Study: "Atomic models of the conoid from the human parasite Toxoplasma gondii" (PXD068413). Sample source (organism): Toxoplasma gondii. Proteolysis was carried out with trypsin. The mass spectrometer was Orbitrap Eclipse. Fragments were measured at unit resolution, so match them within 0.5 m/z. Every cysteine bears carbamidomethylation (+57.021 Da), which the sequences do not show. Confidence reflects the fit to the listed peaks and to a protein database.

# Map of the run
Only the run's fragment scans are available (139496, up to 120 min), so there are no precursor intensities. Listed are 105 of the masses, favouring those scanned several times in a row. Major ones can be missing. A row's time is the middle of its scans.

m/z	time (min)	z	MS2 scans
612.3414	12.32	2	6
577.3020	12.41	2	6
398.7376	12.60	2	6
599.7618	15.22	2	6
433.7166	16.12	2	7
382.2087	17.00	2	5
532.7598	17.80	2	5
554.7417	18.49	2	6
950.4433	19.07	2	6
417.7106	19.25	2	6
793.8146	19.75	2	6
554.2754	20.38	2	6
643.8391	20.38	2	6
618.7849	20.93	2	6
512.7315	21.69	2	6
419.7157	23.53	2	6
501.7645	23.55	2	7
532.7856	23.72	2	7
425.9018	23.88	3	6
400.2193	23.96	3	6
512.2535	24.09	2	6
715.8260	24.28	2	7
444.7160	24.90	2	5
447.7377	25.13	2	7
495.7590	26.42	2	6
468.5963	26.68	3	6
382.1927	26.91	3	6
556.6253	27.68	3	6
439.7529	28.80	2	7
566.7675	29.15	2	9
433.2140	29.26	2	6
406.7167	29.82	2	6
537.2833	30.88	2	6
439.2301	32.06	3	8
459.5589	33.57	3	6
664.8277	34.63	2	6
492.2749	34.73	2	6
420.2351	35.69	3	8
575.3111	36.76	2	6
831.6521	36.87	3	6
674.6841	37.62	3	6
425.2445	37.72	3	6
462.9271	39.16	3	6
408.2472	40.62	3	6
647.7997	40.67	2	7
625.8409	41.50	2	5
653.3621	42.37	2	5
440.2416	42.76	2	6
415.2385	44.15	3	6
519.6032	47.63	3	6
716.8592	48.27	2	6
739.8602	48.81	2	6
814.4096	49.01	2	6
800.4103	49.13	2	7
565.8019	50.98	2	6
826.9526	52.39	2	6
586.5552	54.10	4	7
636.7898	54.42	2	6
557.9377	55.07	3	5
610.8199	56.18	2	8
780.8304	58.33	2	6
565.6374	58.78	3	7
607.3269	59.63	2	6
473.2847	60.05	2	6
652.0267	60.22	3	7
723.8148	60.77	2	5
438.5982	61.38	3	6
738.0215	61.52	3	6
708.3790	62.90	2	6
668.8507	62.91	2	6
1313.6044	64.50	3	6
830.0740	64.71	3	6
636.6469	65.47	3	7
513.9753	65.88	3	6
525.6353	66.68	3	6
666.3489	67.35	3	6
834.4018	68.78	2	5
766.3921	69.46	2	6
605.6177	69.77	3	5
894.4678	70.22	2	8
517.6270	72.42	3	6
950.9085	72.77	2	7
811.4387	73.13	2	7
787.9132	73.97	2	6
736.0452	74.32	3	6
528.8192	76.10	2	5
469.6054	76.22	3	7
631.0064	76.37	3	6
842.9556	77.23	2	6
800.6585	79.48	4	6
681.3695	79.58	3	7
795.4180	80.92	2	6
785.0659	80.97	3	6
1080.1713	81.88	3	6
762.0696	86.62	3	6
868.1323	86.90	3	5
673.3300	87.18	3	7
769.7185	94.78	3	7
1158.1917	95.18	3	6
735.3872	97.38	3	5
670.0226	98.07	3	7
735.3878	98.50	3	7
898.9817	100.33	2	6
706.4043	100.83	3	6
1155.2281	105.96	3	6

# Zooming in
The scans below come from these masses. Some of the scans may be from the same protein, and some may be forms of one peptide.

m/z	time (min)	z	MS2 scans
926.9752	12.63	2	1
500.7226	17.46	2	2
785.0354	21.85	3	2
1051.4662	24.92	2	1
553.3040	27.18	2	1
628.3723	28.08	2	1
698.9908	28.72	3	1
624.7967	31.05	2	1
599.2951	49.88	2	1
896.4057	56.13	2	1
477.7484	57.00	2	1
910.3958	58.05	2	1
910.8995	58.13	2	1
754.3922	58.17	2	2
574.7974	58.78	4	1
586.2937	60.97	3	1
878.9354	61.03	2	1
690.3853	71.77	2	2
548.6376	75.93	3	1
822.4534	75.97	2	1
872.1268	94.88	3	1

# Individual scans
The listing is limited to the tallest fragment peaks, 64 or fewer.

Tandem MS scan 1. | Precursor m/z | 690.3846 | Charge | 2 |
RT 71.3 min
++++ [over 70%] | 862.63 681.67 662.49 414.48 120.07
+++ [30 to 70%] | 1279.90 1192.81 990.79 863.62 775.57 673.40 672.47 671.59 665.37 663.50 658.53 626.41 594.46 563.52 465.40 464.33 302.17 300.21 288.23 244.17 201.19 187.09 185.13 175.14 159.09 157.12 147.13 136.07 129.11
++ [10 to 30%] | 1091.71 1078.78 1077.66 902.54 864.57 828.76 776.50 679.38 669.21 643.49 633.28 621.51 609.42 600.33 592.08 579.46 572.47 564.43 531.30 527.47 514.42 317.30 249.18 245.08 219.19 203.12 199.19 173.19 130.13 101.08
Fragment matches: no ion series assigned
First choice: no peptide assigned

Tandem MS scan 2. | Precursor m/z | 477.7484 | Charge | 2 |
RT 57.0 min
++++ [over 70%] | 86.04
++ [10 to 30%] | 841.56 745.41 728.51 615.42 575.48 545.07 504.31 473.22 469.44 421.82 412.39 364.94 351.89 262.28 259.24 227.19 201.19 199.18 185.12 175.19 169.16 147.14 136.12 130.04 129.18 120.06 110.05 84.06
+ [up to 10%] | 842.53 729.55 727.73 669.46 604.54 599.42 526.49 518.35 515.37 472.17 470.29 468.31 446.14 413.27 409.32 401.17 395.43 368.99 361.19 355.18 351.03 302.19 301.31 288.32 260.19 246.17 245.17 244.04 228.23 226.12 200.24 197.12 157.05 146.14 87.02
Fragment matches: no ion series assigned
First choice: unknown

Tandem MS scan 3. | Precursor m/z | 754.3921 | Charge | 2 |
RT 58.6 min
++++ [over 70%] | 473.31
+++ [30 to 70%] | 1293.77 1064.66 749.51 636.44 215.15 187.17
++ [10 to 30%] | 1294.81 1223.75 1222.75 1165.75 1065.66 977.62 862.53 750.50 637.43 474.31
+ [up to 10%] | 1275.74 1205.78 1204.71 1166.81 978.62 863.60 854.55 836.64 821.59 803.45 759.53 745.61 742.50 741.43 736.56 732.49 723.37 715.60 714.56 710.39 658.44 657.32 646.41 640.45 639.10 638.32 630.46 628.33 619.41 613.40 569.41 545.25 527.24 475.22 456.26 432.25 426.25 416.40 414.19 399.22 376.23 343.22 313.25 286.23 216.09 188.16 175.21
Fragment matches:
- 175.21: y1+
- 376.23: y3+
- 473.31: y4+
- 636.44: y5+
- 749.51: y6+
- 862.53: y7+
- 977.62: y8+
- 1064.66: y9+
- 1165.75: y10+
- 1222.75: y11+
- 1293.77: y12+
- 215.15: b2+
- 286.23: b3+
- 343.22: b4+
- 646.41: b7+
- 759.53: b8+
- 456.26: y4-NH3+
- 619.41: y5-NH3+
- 732.49: y6-NH3+
- 1204.71: y11-H2O+
- 1275.74: y12-H2O+
- 426.25: b5-H2O+
- 628.33: b7-H2O+
- 741.43: b8-H2O+
- 854.55: b9-H2O+
- 187.17: a2+
- 416.40: a5+
- 745.61: parent-H2O++
- 474.31: y4+ isotope
- 637.43: y5+ isotope
- 742.50: b8-H2O+ isotope
- 750.50: y6+ isotope
- 863.60: y7+ isotope
- 978.62: y8+ isotope
- 1065.66: y9+ isotope
- 1166.81: y10+ isotope
- 1205.78: y11-H2O+ isotope
- 1223.75: y11+ isotope
- 1294.81: y12+ isotope
First choice: TLAGTSDLLYPSNR
Probability: 0.99

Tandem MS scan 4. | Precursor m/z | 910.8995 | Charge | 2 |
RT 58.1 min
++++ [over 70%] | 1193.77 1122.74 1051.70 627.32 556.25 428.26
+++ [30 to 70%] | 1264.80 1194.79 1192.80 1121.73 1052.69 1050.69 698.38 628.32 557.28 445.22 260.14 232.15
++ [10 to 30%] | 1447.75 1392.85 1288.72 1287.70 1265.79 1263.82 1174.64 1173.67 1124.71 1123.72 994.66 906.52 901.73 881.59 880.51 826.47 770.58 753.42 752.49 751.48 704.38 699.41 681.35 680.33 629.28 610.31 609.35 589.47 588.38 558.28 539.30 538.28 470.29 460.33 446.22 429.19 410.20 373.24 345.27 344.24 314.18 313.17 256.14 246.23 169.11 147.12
Fragment matches:
- 147.12: y1+
- 470.29: y3+
- 704.38: y5+
- 906.52: y7+
- 1173.67: y10+
- 1287.70: y12+
- 1447.75: y13+
- 260.14: b2+
- 373.24: b3+
- 232.15: a2+
- 901.73: parent-H2O++
- 1288.72: y12+ isotope
First choice: CVICGGPGISDAYYCK selected as M+1
Probability: 0.80

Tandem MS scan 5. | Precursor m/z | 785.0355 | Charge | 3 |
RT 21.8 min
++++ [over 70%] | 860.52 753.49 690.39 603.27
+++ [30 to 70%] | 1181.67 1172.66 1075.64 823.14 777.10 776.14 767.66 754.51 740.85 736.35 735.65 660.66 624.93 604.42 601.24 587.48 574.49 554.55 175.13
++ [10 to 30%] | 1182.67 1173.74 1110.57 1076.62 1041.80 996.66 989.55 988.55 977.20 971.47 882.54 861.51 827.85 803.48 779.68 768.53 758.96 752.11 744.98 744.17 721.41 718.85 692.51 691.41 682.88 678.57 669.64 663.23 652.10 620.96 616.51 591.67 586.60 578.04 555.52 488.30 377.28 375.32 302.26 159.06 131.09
Fragment matches:
- 175.13: y1+
- 377.28: y3+
- 603.27: y5+
- 302.26: y5++
- 690.39: y6+
- 803.48: y7+
- 860.52: y8+
- 988.55: y9+
- 1075.64: y10+
- 1172.66: y11+
- 977.20: y18++
- 1041.80: y19++
- 159.06: b2+
- 1110.57: b10+
- 1181.67: b11+
- 591.67: b11++
- 776.14: b15++
- 488.30: y4-H2O+
- 578.04: y11-H2O++
- 131.09: a2+
- 604.42: y5+ isotope
- 691.41: y6+ isotope
- 861.51: y8+ isotope
- 1076.62: y10+ isotope
- 1173.74: y11+ isotope
- 1182.67: b11+ isotope
First choice: SAIEGEHKEEAPSQGLSPESDR
Probability: 0.99

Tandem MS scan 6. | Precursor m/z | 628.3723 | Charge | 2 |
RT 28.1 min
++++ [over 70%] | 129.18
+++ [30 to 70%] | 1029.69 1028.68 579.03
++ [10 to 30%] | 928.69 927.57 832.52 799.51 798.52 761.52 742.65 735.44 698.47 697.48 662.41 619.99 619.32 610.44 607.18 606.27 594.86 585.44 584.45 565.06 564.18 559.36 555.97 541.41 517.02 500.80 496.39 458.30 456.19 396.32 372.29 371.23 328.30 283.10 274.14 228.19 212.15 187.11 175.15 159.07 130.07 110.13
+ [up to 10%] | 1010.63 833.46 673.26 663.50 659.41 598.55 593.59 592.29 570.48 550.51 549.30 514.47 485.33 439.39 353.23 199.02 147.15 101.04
Fragment matches:
- 175.15: y1+
- 456.19: y4+
- 584.45: y6+
- 697.48: y7+
- 798.52: y8+
- 927.57: y9+
- 1028.68: y10+
- 579.03: y11++
- 228.19: b2+
- 458.30: b4+
- 559.36: b5+
- 1010.63: y10-H2O+
- 541.41: b5-H2O+ or b11++
- 619.32: parent-H2O++
- 799.51: y8+ isotope
- 928.69: y9+ isotope
- 1029.69: y10+ isotope
First choice: VKTETLGAPALR
Probability: 0.99

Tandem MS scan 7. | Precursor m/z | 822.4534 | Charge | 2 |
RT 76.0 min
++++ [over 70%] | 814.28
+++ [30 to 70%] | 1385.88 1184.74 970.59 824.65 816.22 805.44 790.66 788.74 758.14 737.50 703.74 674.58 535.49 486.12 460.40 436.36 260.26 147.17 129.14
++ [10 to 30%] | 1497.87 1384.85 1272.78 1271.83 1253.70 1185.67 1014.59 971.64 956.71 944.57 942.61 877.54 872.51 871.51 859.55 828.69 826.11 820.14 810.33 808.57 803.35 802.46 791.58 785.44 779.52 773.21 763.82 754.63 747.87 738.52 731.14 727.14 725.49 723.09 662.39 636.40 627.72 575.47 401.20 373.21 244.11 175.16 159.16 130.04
Fragment matches:
- 147.17: y1+
- 260.26: y2+
- 460.40: y4+
- 575.47: y5+
- 674.58: y6+
- 1271.83: y12+
- 244.11: b2+
- 373.21: b3+
- 871.51: b8+
- 436.36: b8++
- 970.59: b9+
- 535.49: b10++
- 1184.74: b11+
- 1384.85: b13+
- 1497.87: b14+
- 129.14: y1-H2O+
- 1253.70: b12-H2O+
- 942.61: a9+
- 636.40: y12++ or b12++
- 971.64: b9+ isotope
- 1185.67: b11+ isotope
First choice: SREEVAQAVVDSLLK
Probability: 0.99

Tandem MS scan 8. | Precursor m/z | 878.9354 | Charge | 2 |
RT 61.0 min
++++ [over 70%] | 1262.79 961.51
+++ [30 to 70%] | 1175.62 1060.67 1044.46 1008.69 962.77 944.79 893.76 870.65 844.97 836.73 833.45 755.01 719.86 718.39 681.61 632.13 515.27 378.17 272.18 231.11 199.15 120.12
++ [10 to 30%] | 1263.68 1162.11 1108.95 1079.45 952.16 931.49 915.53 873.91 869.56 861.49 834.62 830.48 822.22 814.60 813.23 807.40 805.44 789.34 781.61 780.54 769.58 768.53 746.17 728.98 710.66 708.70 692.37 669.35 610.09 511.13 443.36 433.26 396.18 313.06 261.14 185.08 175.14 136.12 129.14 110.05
Fragment matches:
- 175.14: y1+
- 272.18: y2+
- 443.36: y4+
- 718.39: y6+
- 833.45: y7+
- 961.51: y8+
- 1060.67: y9+
- 1175.62: y10+
- 1262.79: y11+
- 632.13: y11++
- 681.61: y12++
- 755.01: y13++
- 805.44: y14++
- 396.18: b3+
- 231.11: b2-H2O+
- 378.17: b3-H2O+
- 669.35: a6+
- 834.62: y7+ isotope
- 1263.68: y11+ isotope
First choice: FTFVSDVKDFQGNPR
Probability: 0.99

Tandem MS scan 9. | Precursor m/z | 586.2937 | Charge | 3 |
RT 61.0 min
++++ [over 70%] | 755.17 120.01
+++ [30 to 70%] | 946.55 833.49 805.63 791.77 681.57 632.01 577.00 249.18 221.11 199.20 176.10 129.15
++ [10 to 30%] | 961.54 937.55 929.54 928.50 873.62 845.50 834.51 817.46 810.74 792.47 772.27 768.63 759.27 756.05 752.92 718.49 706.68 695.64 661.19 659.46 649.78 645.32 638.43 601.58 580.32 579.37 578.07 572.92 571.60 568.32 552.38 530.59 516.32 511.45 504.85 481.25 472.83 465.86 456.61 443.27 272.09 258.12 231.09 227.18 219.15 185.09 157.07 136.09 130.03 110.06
Same neutral mass as scan 8, in a different charge state and at about the same time. Recurring here: scan 8's y4+, y6+, y7+, y8+, y11++, y12++, y13++ and y14++.
Fragment matches:
- 272.09: y2+
- 443.27: y4+
- 718.49: y6+
- 833.49: y7+
- 961.54: y8+
- 481.25: y8++
- 632.01: y11++
- 681.57: y12++
- 755.17: y13++
- 805.63: y14++
- 249.18: b2+
- 791.77: b14++
- 231.09: b2-H2O+
- 511.45: b9-H2O++
- 221.11: a2+
- 120.01: imm(F)
- 834.51: y7+ isotope
First choice: FTFVSDVKDFQGNPR
Probability: 0.99

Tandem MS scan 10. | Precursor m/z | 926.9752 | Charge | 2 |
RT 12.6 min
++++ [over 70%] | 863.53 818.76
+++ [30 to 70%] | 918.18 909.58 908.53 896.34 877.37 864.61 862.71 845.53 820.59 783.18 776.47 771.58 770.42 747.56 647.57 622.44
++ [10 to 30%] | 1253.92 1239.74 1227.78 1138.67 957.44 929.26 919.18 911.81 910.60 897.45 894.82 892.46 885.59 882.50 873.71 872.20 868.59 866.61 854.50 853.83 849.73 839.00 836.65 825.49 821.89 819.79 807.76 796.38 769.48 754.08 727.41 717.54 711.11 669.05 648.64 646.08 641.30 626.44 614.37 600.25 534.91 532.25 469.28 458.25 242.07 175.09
Fragment matches:
- 626.44: y6+
- 957.44: y9+
- 600.25: b5+
- 825.49: b8+
- 896.34: b9+
- 1227.78: b12+
- 747.56: b14++
- 783.18: b15++
- 1138.67: y12-H2O+
- 818.76: y16++ or b16++
- 918.18: parent-H2O++
- 897.45: b9+ isotope
First choice: SEQVRPAGAPPHHEAAAK
Probability: 0.90

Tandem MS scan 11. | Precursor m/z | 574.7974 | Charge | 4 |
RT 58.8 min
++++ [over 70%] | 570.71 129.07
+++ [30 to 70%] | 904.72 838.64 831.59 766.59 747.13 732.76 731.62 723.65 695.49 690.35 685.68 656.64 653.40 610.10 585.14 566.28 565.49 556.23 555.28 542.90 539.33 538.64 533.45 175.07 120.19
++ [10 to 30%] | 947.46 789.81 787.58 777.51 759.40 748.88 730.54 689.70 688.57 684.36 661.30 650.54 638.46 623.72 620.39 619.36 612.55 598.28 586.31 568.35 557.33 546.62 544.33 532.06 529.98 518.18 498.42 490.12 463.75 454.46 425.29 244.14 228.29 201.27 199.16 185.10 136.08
Fragment matches:
- 175.07: y1+
- 425.29: y3+
- 539.33: y4+
- 653.40: y5+
- 766.59: y6+
- 498.42: y9++
- 555.28: y10++
- 538.64: y14+++
- 723.65: y19+++
- 585.14: b5+
- 684.36: b6+
- 831.59: b7+
- 463.75: b12+++
- 730.54: b13++
- 568.35: b5-NH3+
- 570.71: parent-H2O++++
- 120.19: imm(F)
- 586.31: b5+ isotope
First choice: KPEDDVFDKINSAALNNHLR
Probability: 0.99

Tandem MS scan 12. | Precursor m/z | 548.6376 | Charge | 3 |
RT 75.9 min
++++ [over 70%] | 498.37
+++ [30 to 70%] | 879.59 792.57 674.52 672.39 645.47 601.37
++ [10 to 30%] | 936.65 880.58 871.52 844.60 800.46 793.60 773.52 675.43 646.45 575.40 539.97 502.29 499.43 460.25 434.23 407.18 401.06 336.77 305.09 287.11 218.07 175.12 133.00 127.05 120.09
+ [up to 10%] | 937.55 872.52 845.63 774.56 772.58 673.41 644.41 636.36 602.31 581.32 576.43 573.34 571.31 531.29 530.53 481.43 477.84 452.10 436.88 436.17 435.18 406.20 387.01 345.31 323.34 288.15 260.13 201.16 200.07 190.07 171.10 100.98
Same neutral mass as scan 7, at another charge and at about the same time. The peaks in common include scan 7's b8+, b8++, y2+, y4+, y5+ and y6+.
Fragment matches:
- 260.13: y2+
- 460.25: y4+
- 575.40: y5+
- 674.52: y6+
- 773.52: y7+
- 844.60: y8+
- 502.29: b4+
- 601.37: b5+
- 672.39: b6+
- 336.77: b6++
- 800.46: b7+
- 401.06: b7++
- 871.52: b8+
- 436.17: b8++
- 345.31: a3+
- 573.34: a5+
- 644.41: a6+
- 576.43: y5+ isotope
- 602.31: b5+ isotope
- 673.41: b6+ isotope
- 675.43: y6+ isotope
- 774.56: y7+ isotope
- 845.63: y8+ isotope
- 872.52: b8+ isotope
First choice: SREEVAQAVVDSLLK
Probability: 0.99

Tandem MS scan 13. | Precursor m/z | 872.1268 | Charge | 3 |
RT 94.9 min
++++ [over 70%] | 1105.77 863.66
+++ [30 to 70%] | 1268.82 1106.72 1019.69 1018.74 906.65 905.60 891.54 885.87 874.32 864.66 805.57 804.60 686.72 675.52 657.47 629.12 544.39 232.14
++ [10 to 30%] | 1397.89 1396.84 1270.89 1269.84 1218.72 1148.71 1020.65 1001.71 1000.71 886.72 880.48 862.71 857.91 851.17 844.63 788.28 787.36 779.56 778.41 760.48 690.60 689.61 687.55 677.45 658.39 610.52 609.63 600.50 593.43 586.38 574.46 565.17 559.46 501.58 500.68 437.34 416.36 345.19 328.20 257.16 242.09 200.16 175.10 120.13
Fragment matches:
- 175.10: y1+
- 232.14: y2+
- 345.19: y3+
- 416.36: y4+
- 544.39: y5+
- 657.47: y6+
- 804.60: y7+
- 905.60: y8+
- 1018.74: y9+
- 1105.77: y10+
- 1268.82: y11+
- 1396.84: y12+
- 862.71: y15++
- 257.16: b2+
- 677.45: b6+
- 778.41: b7+
- 891.54: b8+
- 1019.69: b9+
- 574.46: b10++
- 1218.72: b11+
- 328.20: y3-NH3+
- 1000.71: y9-H2O+
- 760.48: b7-H2O+
- 120.13: imm(F)
- 658.39: y6+ isotope
- 906.65: y8+ isotope
- 1020.65: b9+ isotope
- 1106.72: y10+ isotope
- 1269.84: y11+ isotope
First choice: KQFDSATLQQAQYSLTFLQALGR
Probability: 0.99

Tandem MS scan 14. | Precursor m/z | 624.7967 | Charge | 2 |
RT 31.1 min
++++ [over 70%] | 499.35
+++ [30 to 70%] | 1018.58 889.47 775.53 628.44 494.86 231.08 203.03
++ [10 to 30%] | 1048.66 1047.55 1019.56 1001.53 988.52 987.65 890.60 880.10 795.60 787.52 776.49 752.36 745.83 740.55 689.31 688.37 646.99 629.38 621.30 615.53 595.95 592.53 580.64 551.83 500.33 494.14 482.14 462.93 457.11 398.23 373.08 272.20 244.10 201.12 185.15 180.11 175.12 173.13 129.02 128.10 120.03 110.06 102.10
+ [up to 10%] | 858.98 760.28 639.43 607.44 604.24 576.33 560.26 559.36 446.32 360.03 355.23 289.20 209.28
Fragment matches:
- 175.12: y1+
- 289.20: y2+
- 499.35: y4+
- 628.44: y5+
- 775.53: y6+
- 889.47: y7+
- 1018.58: y8+
- 231.08: b2+
- 360.03: b3+
- 621.30: b5+
- 272.20: y2-NH3+
- 1001.53: y8-NH3+
- 457.11: b4-NH3+
- 604.24: b5-NH3+
- 203.03: a2+
- 446.32: a4+
- 120.03: imm(F)
- 500.33: y4+ isotope
- 629.38: y5+ isotope
- 776.49: y6+ isotope
- 890.60: y7+ isotope
- 1019.56: y8+ isotope
First choice: TEENFEPINR
Probability: 0.99

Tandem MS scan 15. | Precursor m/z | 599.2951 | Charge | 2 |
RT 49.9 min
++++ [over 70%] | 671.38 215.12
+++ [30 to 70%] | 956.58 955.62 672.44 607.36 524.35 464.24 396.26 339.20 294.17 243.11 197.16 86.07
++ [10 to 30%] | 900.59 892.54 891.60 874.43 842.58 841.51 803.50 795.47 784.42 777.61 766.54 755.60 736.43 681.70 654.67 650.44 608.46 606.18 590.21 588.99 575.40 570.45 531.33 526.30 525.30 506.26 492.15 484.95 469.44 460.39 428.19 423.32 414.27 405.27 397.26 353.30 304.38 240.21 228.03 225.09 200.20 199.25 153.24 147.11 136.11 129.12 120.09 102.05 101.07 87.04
Fragment matches:
- 147.11: y1+
- 294.17: y2+
- 423.32: y3+
- 524.35: y4+
- 671.38: y5+
- 784.42: y6+
- 841.51: y7+
- 955.62: y8+
- 243.11: b2+
- 414.27: b4+
- 129.12: y1-H2O+
- 405.27: y3-H2O+
- 506.26: y4-H2O+
- 339.20: b3-H2O+
- 396.26: b4-H2O+
- 215.12: a2+
- 86.07: imm(L/I)
- 120.09: imm(F)
- 525.30: y4+ isotope
- 672.44: y5+ isotope
- 842.58: y7+ isotope
First choice: ELNGLFTEM[Oxidation]K
Probability: 0.99

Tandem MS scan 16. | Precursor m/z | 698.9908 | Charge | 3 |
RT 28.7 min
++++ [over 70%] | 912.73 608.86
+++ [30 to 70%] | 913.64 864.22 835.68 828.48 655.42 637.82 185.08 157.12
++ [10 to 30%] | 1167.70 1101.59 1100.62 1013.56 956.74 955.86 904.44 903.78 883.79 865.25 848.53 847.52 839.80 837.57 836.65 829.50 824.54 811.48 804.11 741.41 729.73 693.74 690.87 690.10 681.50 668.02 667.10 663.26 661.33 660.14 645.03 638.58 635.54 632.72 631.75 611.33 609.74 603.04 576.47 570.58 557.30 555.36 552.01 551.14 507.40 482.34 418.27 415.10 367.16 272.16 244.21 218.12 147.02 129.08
Fragment matches:
- 147.02: y1+
- 218.12: y2+
- 418.27: y4+
- 555.36: y5+
- 741.41: y7+
- 828.48: y8+
- 1013.56: y10+
- 507.40: y10++
- 1100.62: y11+
- 551.14: y11++
- 729.73: y14++
- 835.68: y16++
- 864.22: y17++
- 576.47: y17+++
- 912.73: y18++
- 608.86: y18+++
- 955.86: y19++
- 637.82: y19+++
- 185.08: b2+
- 272.16: b3+
- 839.80: b17++
- 129.08: y1-H2O+
- 811.48: y8-NH3+
- 157.12: a2+
- 244.21: a3+
- 829.50: y8+ isotope
- 1101.59: y11+ isotope
First choice: ALSPGPDDELSGQSGEHAEAK
Probability: 0.99

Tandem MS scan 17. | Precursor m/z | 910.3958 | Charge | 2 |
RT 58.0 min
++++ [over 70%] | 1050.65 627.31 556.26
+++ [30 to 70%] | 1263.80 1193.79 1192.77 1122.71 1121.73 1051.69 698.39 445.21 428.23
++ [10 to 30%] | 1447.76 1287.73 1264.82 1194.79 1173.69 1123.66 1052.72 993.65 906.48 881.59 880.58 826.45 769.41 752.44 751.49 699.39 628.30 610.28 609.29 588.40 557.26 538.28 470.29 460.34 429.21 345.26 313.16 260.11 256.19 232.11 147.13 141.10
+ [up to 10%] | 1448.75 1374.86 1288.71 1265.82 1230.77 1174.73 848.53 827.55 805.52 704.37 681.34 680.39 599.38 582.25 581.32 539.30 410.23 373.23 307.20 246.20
Fragment matches:
- 147.13: y1+
- 307.20: y2+
- 470.29: y3+
- 704.37: y5+
- 906.48: y7+
- 1173.69: y10+
- 1230.77: y11+
- 1287.73: y12+
- 1447.76: y13+
- 260.11: b2+
- 373.23: b3+
- 232.11: a2+
- 345.26: a3+
- 1174.73: y10+ isotope
- 1288.71: y12+ isotope
- 1448.75: y13+ isotope
First choice: CVICGGPGISDAYYCK
Probability: 0.90

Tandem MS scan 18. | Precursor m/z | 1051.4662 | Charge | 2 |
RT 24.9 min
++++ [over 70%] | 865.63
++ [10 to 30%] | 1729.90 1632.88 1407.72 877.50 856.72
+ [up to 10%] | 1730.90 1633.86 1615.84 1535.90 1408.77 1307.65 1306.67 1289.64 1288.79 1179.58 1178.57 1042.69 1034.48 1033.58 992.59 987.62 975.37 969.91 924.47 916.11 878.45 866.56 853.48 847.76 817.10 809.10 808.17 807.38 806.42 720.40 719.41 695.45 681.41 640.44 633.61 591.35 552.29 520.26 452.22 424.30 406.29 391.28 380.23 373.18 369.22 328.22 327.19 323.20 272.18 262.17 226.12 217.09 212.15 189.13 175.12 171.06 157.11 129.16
Fragment matches:
- 175.12: y1+
- 262.17: y2+
- 391.28: y3+
- 520.26: y4+
- 591.35: y5+
- 719.41: y6+
- 806.42: y7+
- 877.50: y8+
- 992.59: y9+
- 1178.57: y11+
- 1306.67: y12+
- 1407.72: y13+
- 1632.88: y15+
- 817.10: y15++
- 1729.90: y16+
- 865.63: y16++
- 272.18: b3+
- 695.45: b7+
- 924.47: b9+
- 1289.64: y12-NH3+
- 856.72: y16-H2O++
- 452.22: b5-H2O+
- 129.16: a2+
- 807.38: y7+ isotope
- 878.45: y8+ isotope
- 1179.58: y11+ isotope
- 1307.65: y12+ isotope
- 1408.77: y13+ isotope
- 1633.86: y15+ isotope
- 1730.90: y16+ isotope
First choice: GVDTPPQTQEGDASQAEESR
Probability: 0.99

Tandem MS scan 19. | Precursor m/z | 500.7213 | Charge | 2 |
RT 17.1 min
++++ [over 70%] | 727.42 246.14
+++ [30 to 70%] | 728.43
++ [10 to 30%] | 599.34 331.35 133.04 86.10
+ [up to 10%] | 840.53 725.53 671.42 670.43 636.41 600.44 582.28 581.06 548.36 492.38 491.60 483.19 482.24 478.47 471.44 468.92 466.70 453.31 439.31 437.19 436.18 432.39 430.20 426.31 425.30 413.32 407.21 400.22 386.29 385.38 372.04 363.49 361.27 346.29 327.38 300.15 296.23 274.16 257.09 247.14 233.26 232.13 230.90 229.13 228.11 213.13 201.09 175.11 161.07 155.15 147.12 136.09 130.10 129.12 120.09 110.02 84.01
Fragment matches:
- 175.11: y1+
- 439.31: y3+
- 599.34: y4+
- 670.43: y5+
- 727.42: y6+
- 840.53: y7+
- 274.16: b2+
- 331.35: b3+
- 582.28: y4-NH3+
- 133.04: a1+
- 246.14: a2+
- 491.60: parent-H2O++
- 86.10: imm(L/I)
- 136.09: imm(Y)
- 600.44: y4+ isotope
- 728.43: y6+ isotope
First choice: CIGACYTR
Probability: 0.99

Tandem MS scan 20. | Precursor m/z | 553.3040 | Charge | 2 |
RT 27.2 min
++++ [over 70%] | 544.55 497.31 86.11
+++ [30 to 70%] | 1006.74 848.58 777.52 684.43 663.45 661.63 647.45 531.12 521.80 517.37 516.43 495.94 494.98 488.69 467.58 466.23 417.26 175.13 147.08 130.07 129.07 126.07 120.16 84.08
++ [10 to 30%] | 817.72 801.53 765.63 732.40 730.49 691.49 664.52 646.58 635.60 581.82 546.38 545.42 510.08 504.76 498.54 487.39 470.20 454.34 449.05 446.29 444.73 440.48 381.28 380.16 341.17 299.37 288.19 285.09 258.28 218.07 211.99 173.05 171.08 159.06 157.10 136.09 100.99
Fragment matches:
- 147.08: y1+
- 417.26: y4+
- 516.43: y5+
- 663.45: y6+
- 777.52: y7+
- 848.58: y8+
- 1006.74: y10+
- 157.10: b2+
- 258.28: b3+
- 129.07: a2+ or y1-H2O+
- 544.55: parent-H2O++
- 120.16: imm(F)
- 664.52: y6+ isotope
First choice: VGTANFVAQAK
Probability: 0.99

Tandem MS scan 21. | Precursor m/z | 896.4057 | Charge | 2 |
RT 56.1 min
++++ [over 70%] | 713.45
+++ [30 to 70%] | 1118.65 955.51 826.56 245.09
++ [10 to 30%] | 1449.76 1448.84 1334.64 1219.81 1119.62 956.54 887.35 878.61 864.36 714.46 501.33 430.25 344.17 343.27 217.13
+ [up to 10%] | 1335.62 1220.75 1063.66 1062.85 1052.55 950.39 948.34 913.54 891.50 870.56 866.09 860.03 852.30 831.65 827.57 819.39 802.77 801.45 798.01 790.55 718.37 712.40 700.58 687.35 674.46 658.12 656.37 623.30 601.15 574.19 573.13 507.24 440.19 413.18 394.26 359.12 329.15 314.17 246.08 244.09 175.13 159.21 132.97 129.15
Fragment matches:
- 175.13: y1+
- 343.27: y3+
- 501.33: y5+
- 713.45: y7+
- 826.56: y8+
- 955.51: y9+
- 1118.65: y10+
- 1219.81: y11+
- 1334.64: y12+
- 1448.84: y13+
- 245.09: b2+
- 573.13: b5+
- 674.46: b6+
- 413.18: y4-NH3+
- 440.19: b4-H2O+
- 656.37: b6-H2O+
- 819.39: b7-H2O+
- 948.34: b8-H2O+
- 217.13: a2+
- 430.25: y4+ or a4+
- 887.35: parent-H2O++
- 714.46: y7+ isotope
- 827.57: y8+ isotope
- 956.54: y9+ isotope
- 1119.62: y10+ isotope
- 1220.75: y11+ isotope
- 1335.62: y12+ isotope
First choice: DEVNDTYELPDASPAR
Probability: 0.99

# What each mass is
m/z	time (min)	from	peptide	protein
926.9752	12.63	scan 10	SEQVRPAGAPPHHEAAAK	Uncharacterized protein (S8GJI9)
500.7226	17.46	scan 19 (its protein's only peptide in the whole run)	CIGACYTR	Mitochondrial import inner membrane translocase subunit (S8GLV2) (rests on one peptide)
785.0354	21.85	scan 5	SAIEGEHKEEAPSQGLSPESDR	Uncharacterized protein (S8GJI9)
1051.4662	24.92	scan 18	GVDTPPQTQEGDASQAEESR	Uncharacterized protein (S8GJI9)
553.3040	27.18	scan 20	VGTANFVAQAK	Transmembrane protein (S8F7H7)
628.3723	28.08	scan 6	VKTETLGAPALR	DNA topoisomerase I (S8F040)
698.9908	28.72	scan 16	ALSPGPDDELSGQSGEHAEAK	Transmembrane protein (S8F7H7)
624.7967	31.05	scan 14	TEENFEPINR	DNA topoisomerase I (S8F040)
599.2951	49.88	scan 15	ELNGLFTEM[Oxidation]K	Transmembrane protein (S8G3L1)
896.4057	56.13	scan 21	DEVNDTYELPDASPAR	Uncharacterized protein (S8GJI9)
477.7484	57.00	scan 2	unknown	-
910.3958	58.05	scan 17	CVICGGPGISDAYYCK	Translation initiation factor IF-2, putative (A0A125YKX5)
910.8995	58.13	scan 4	CVICGGPGISDAYYCK selected as M+1 (uncertain)	Translation initiation factor IF-2, putative (A0A125YKX5), if the peptide is right
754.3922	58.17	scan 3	TLAGTSDLLYPSNR	Transmembrane protein (S8G3L1)
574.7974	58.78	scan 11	KPEDDVFDKINSAALNNHLR	DNA topoisomerase I (S8F040)
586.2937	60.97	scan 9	FTFVSDVKDFQGNPR	DNA topoisomerase I (S8F040)
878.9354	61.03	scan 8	FTFVSDVKDFQGNPR	DNA topoisomerase I (S8F040)
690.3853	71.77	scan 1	unknown	-
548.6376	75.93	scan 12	SREEVAQAVVDSLLK	Uncharacterized protein (S8GJI9)
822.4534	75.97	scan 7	SREEVAQAVVDSLLK	Uncharacterized protein (S8GJI9)
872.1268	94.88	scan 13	KQFDSATLQQAQYSLTFLQALGR	Uncharacterized protein (S8GJI9)

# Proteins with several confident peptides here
- Scans 3 and 15: 2 peptides of Transmembrane protein (TGME49_310180, S8G3L1). These scans cover residues 32-55 of its 92 residues.
- Scans 5, 7, 10, 12, 13, 18 and 21: 6 peptides of Uncharacterized protein (TGME49_221870, S8GJI9). These scans cover residues 251-272, 308-327, 388-405, 775-789, 888-910 and 948-963 of its 1373 residues.
- Scans 6, 8, 9, 11 and 14: 4 peptides of DNA topoisomerase I (TGME49_234360, S8F040). These scans cover residues 133-144, 219-228, 601-620 and 786-800 of its 890 residues.
- Scans 16 and 20: 2 peptides of Transmembrane protein (TGME49_240440, S8F7H7). These scans cover residues 168-188 and 209-219 of its 371 residues.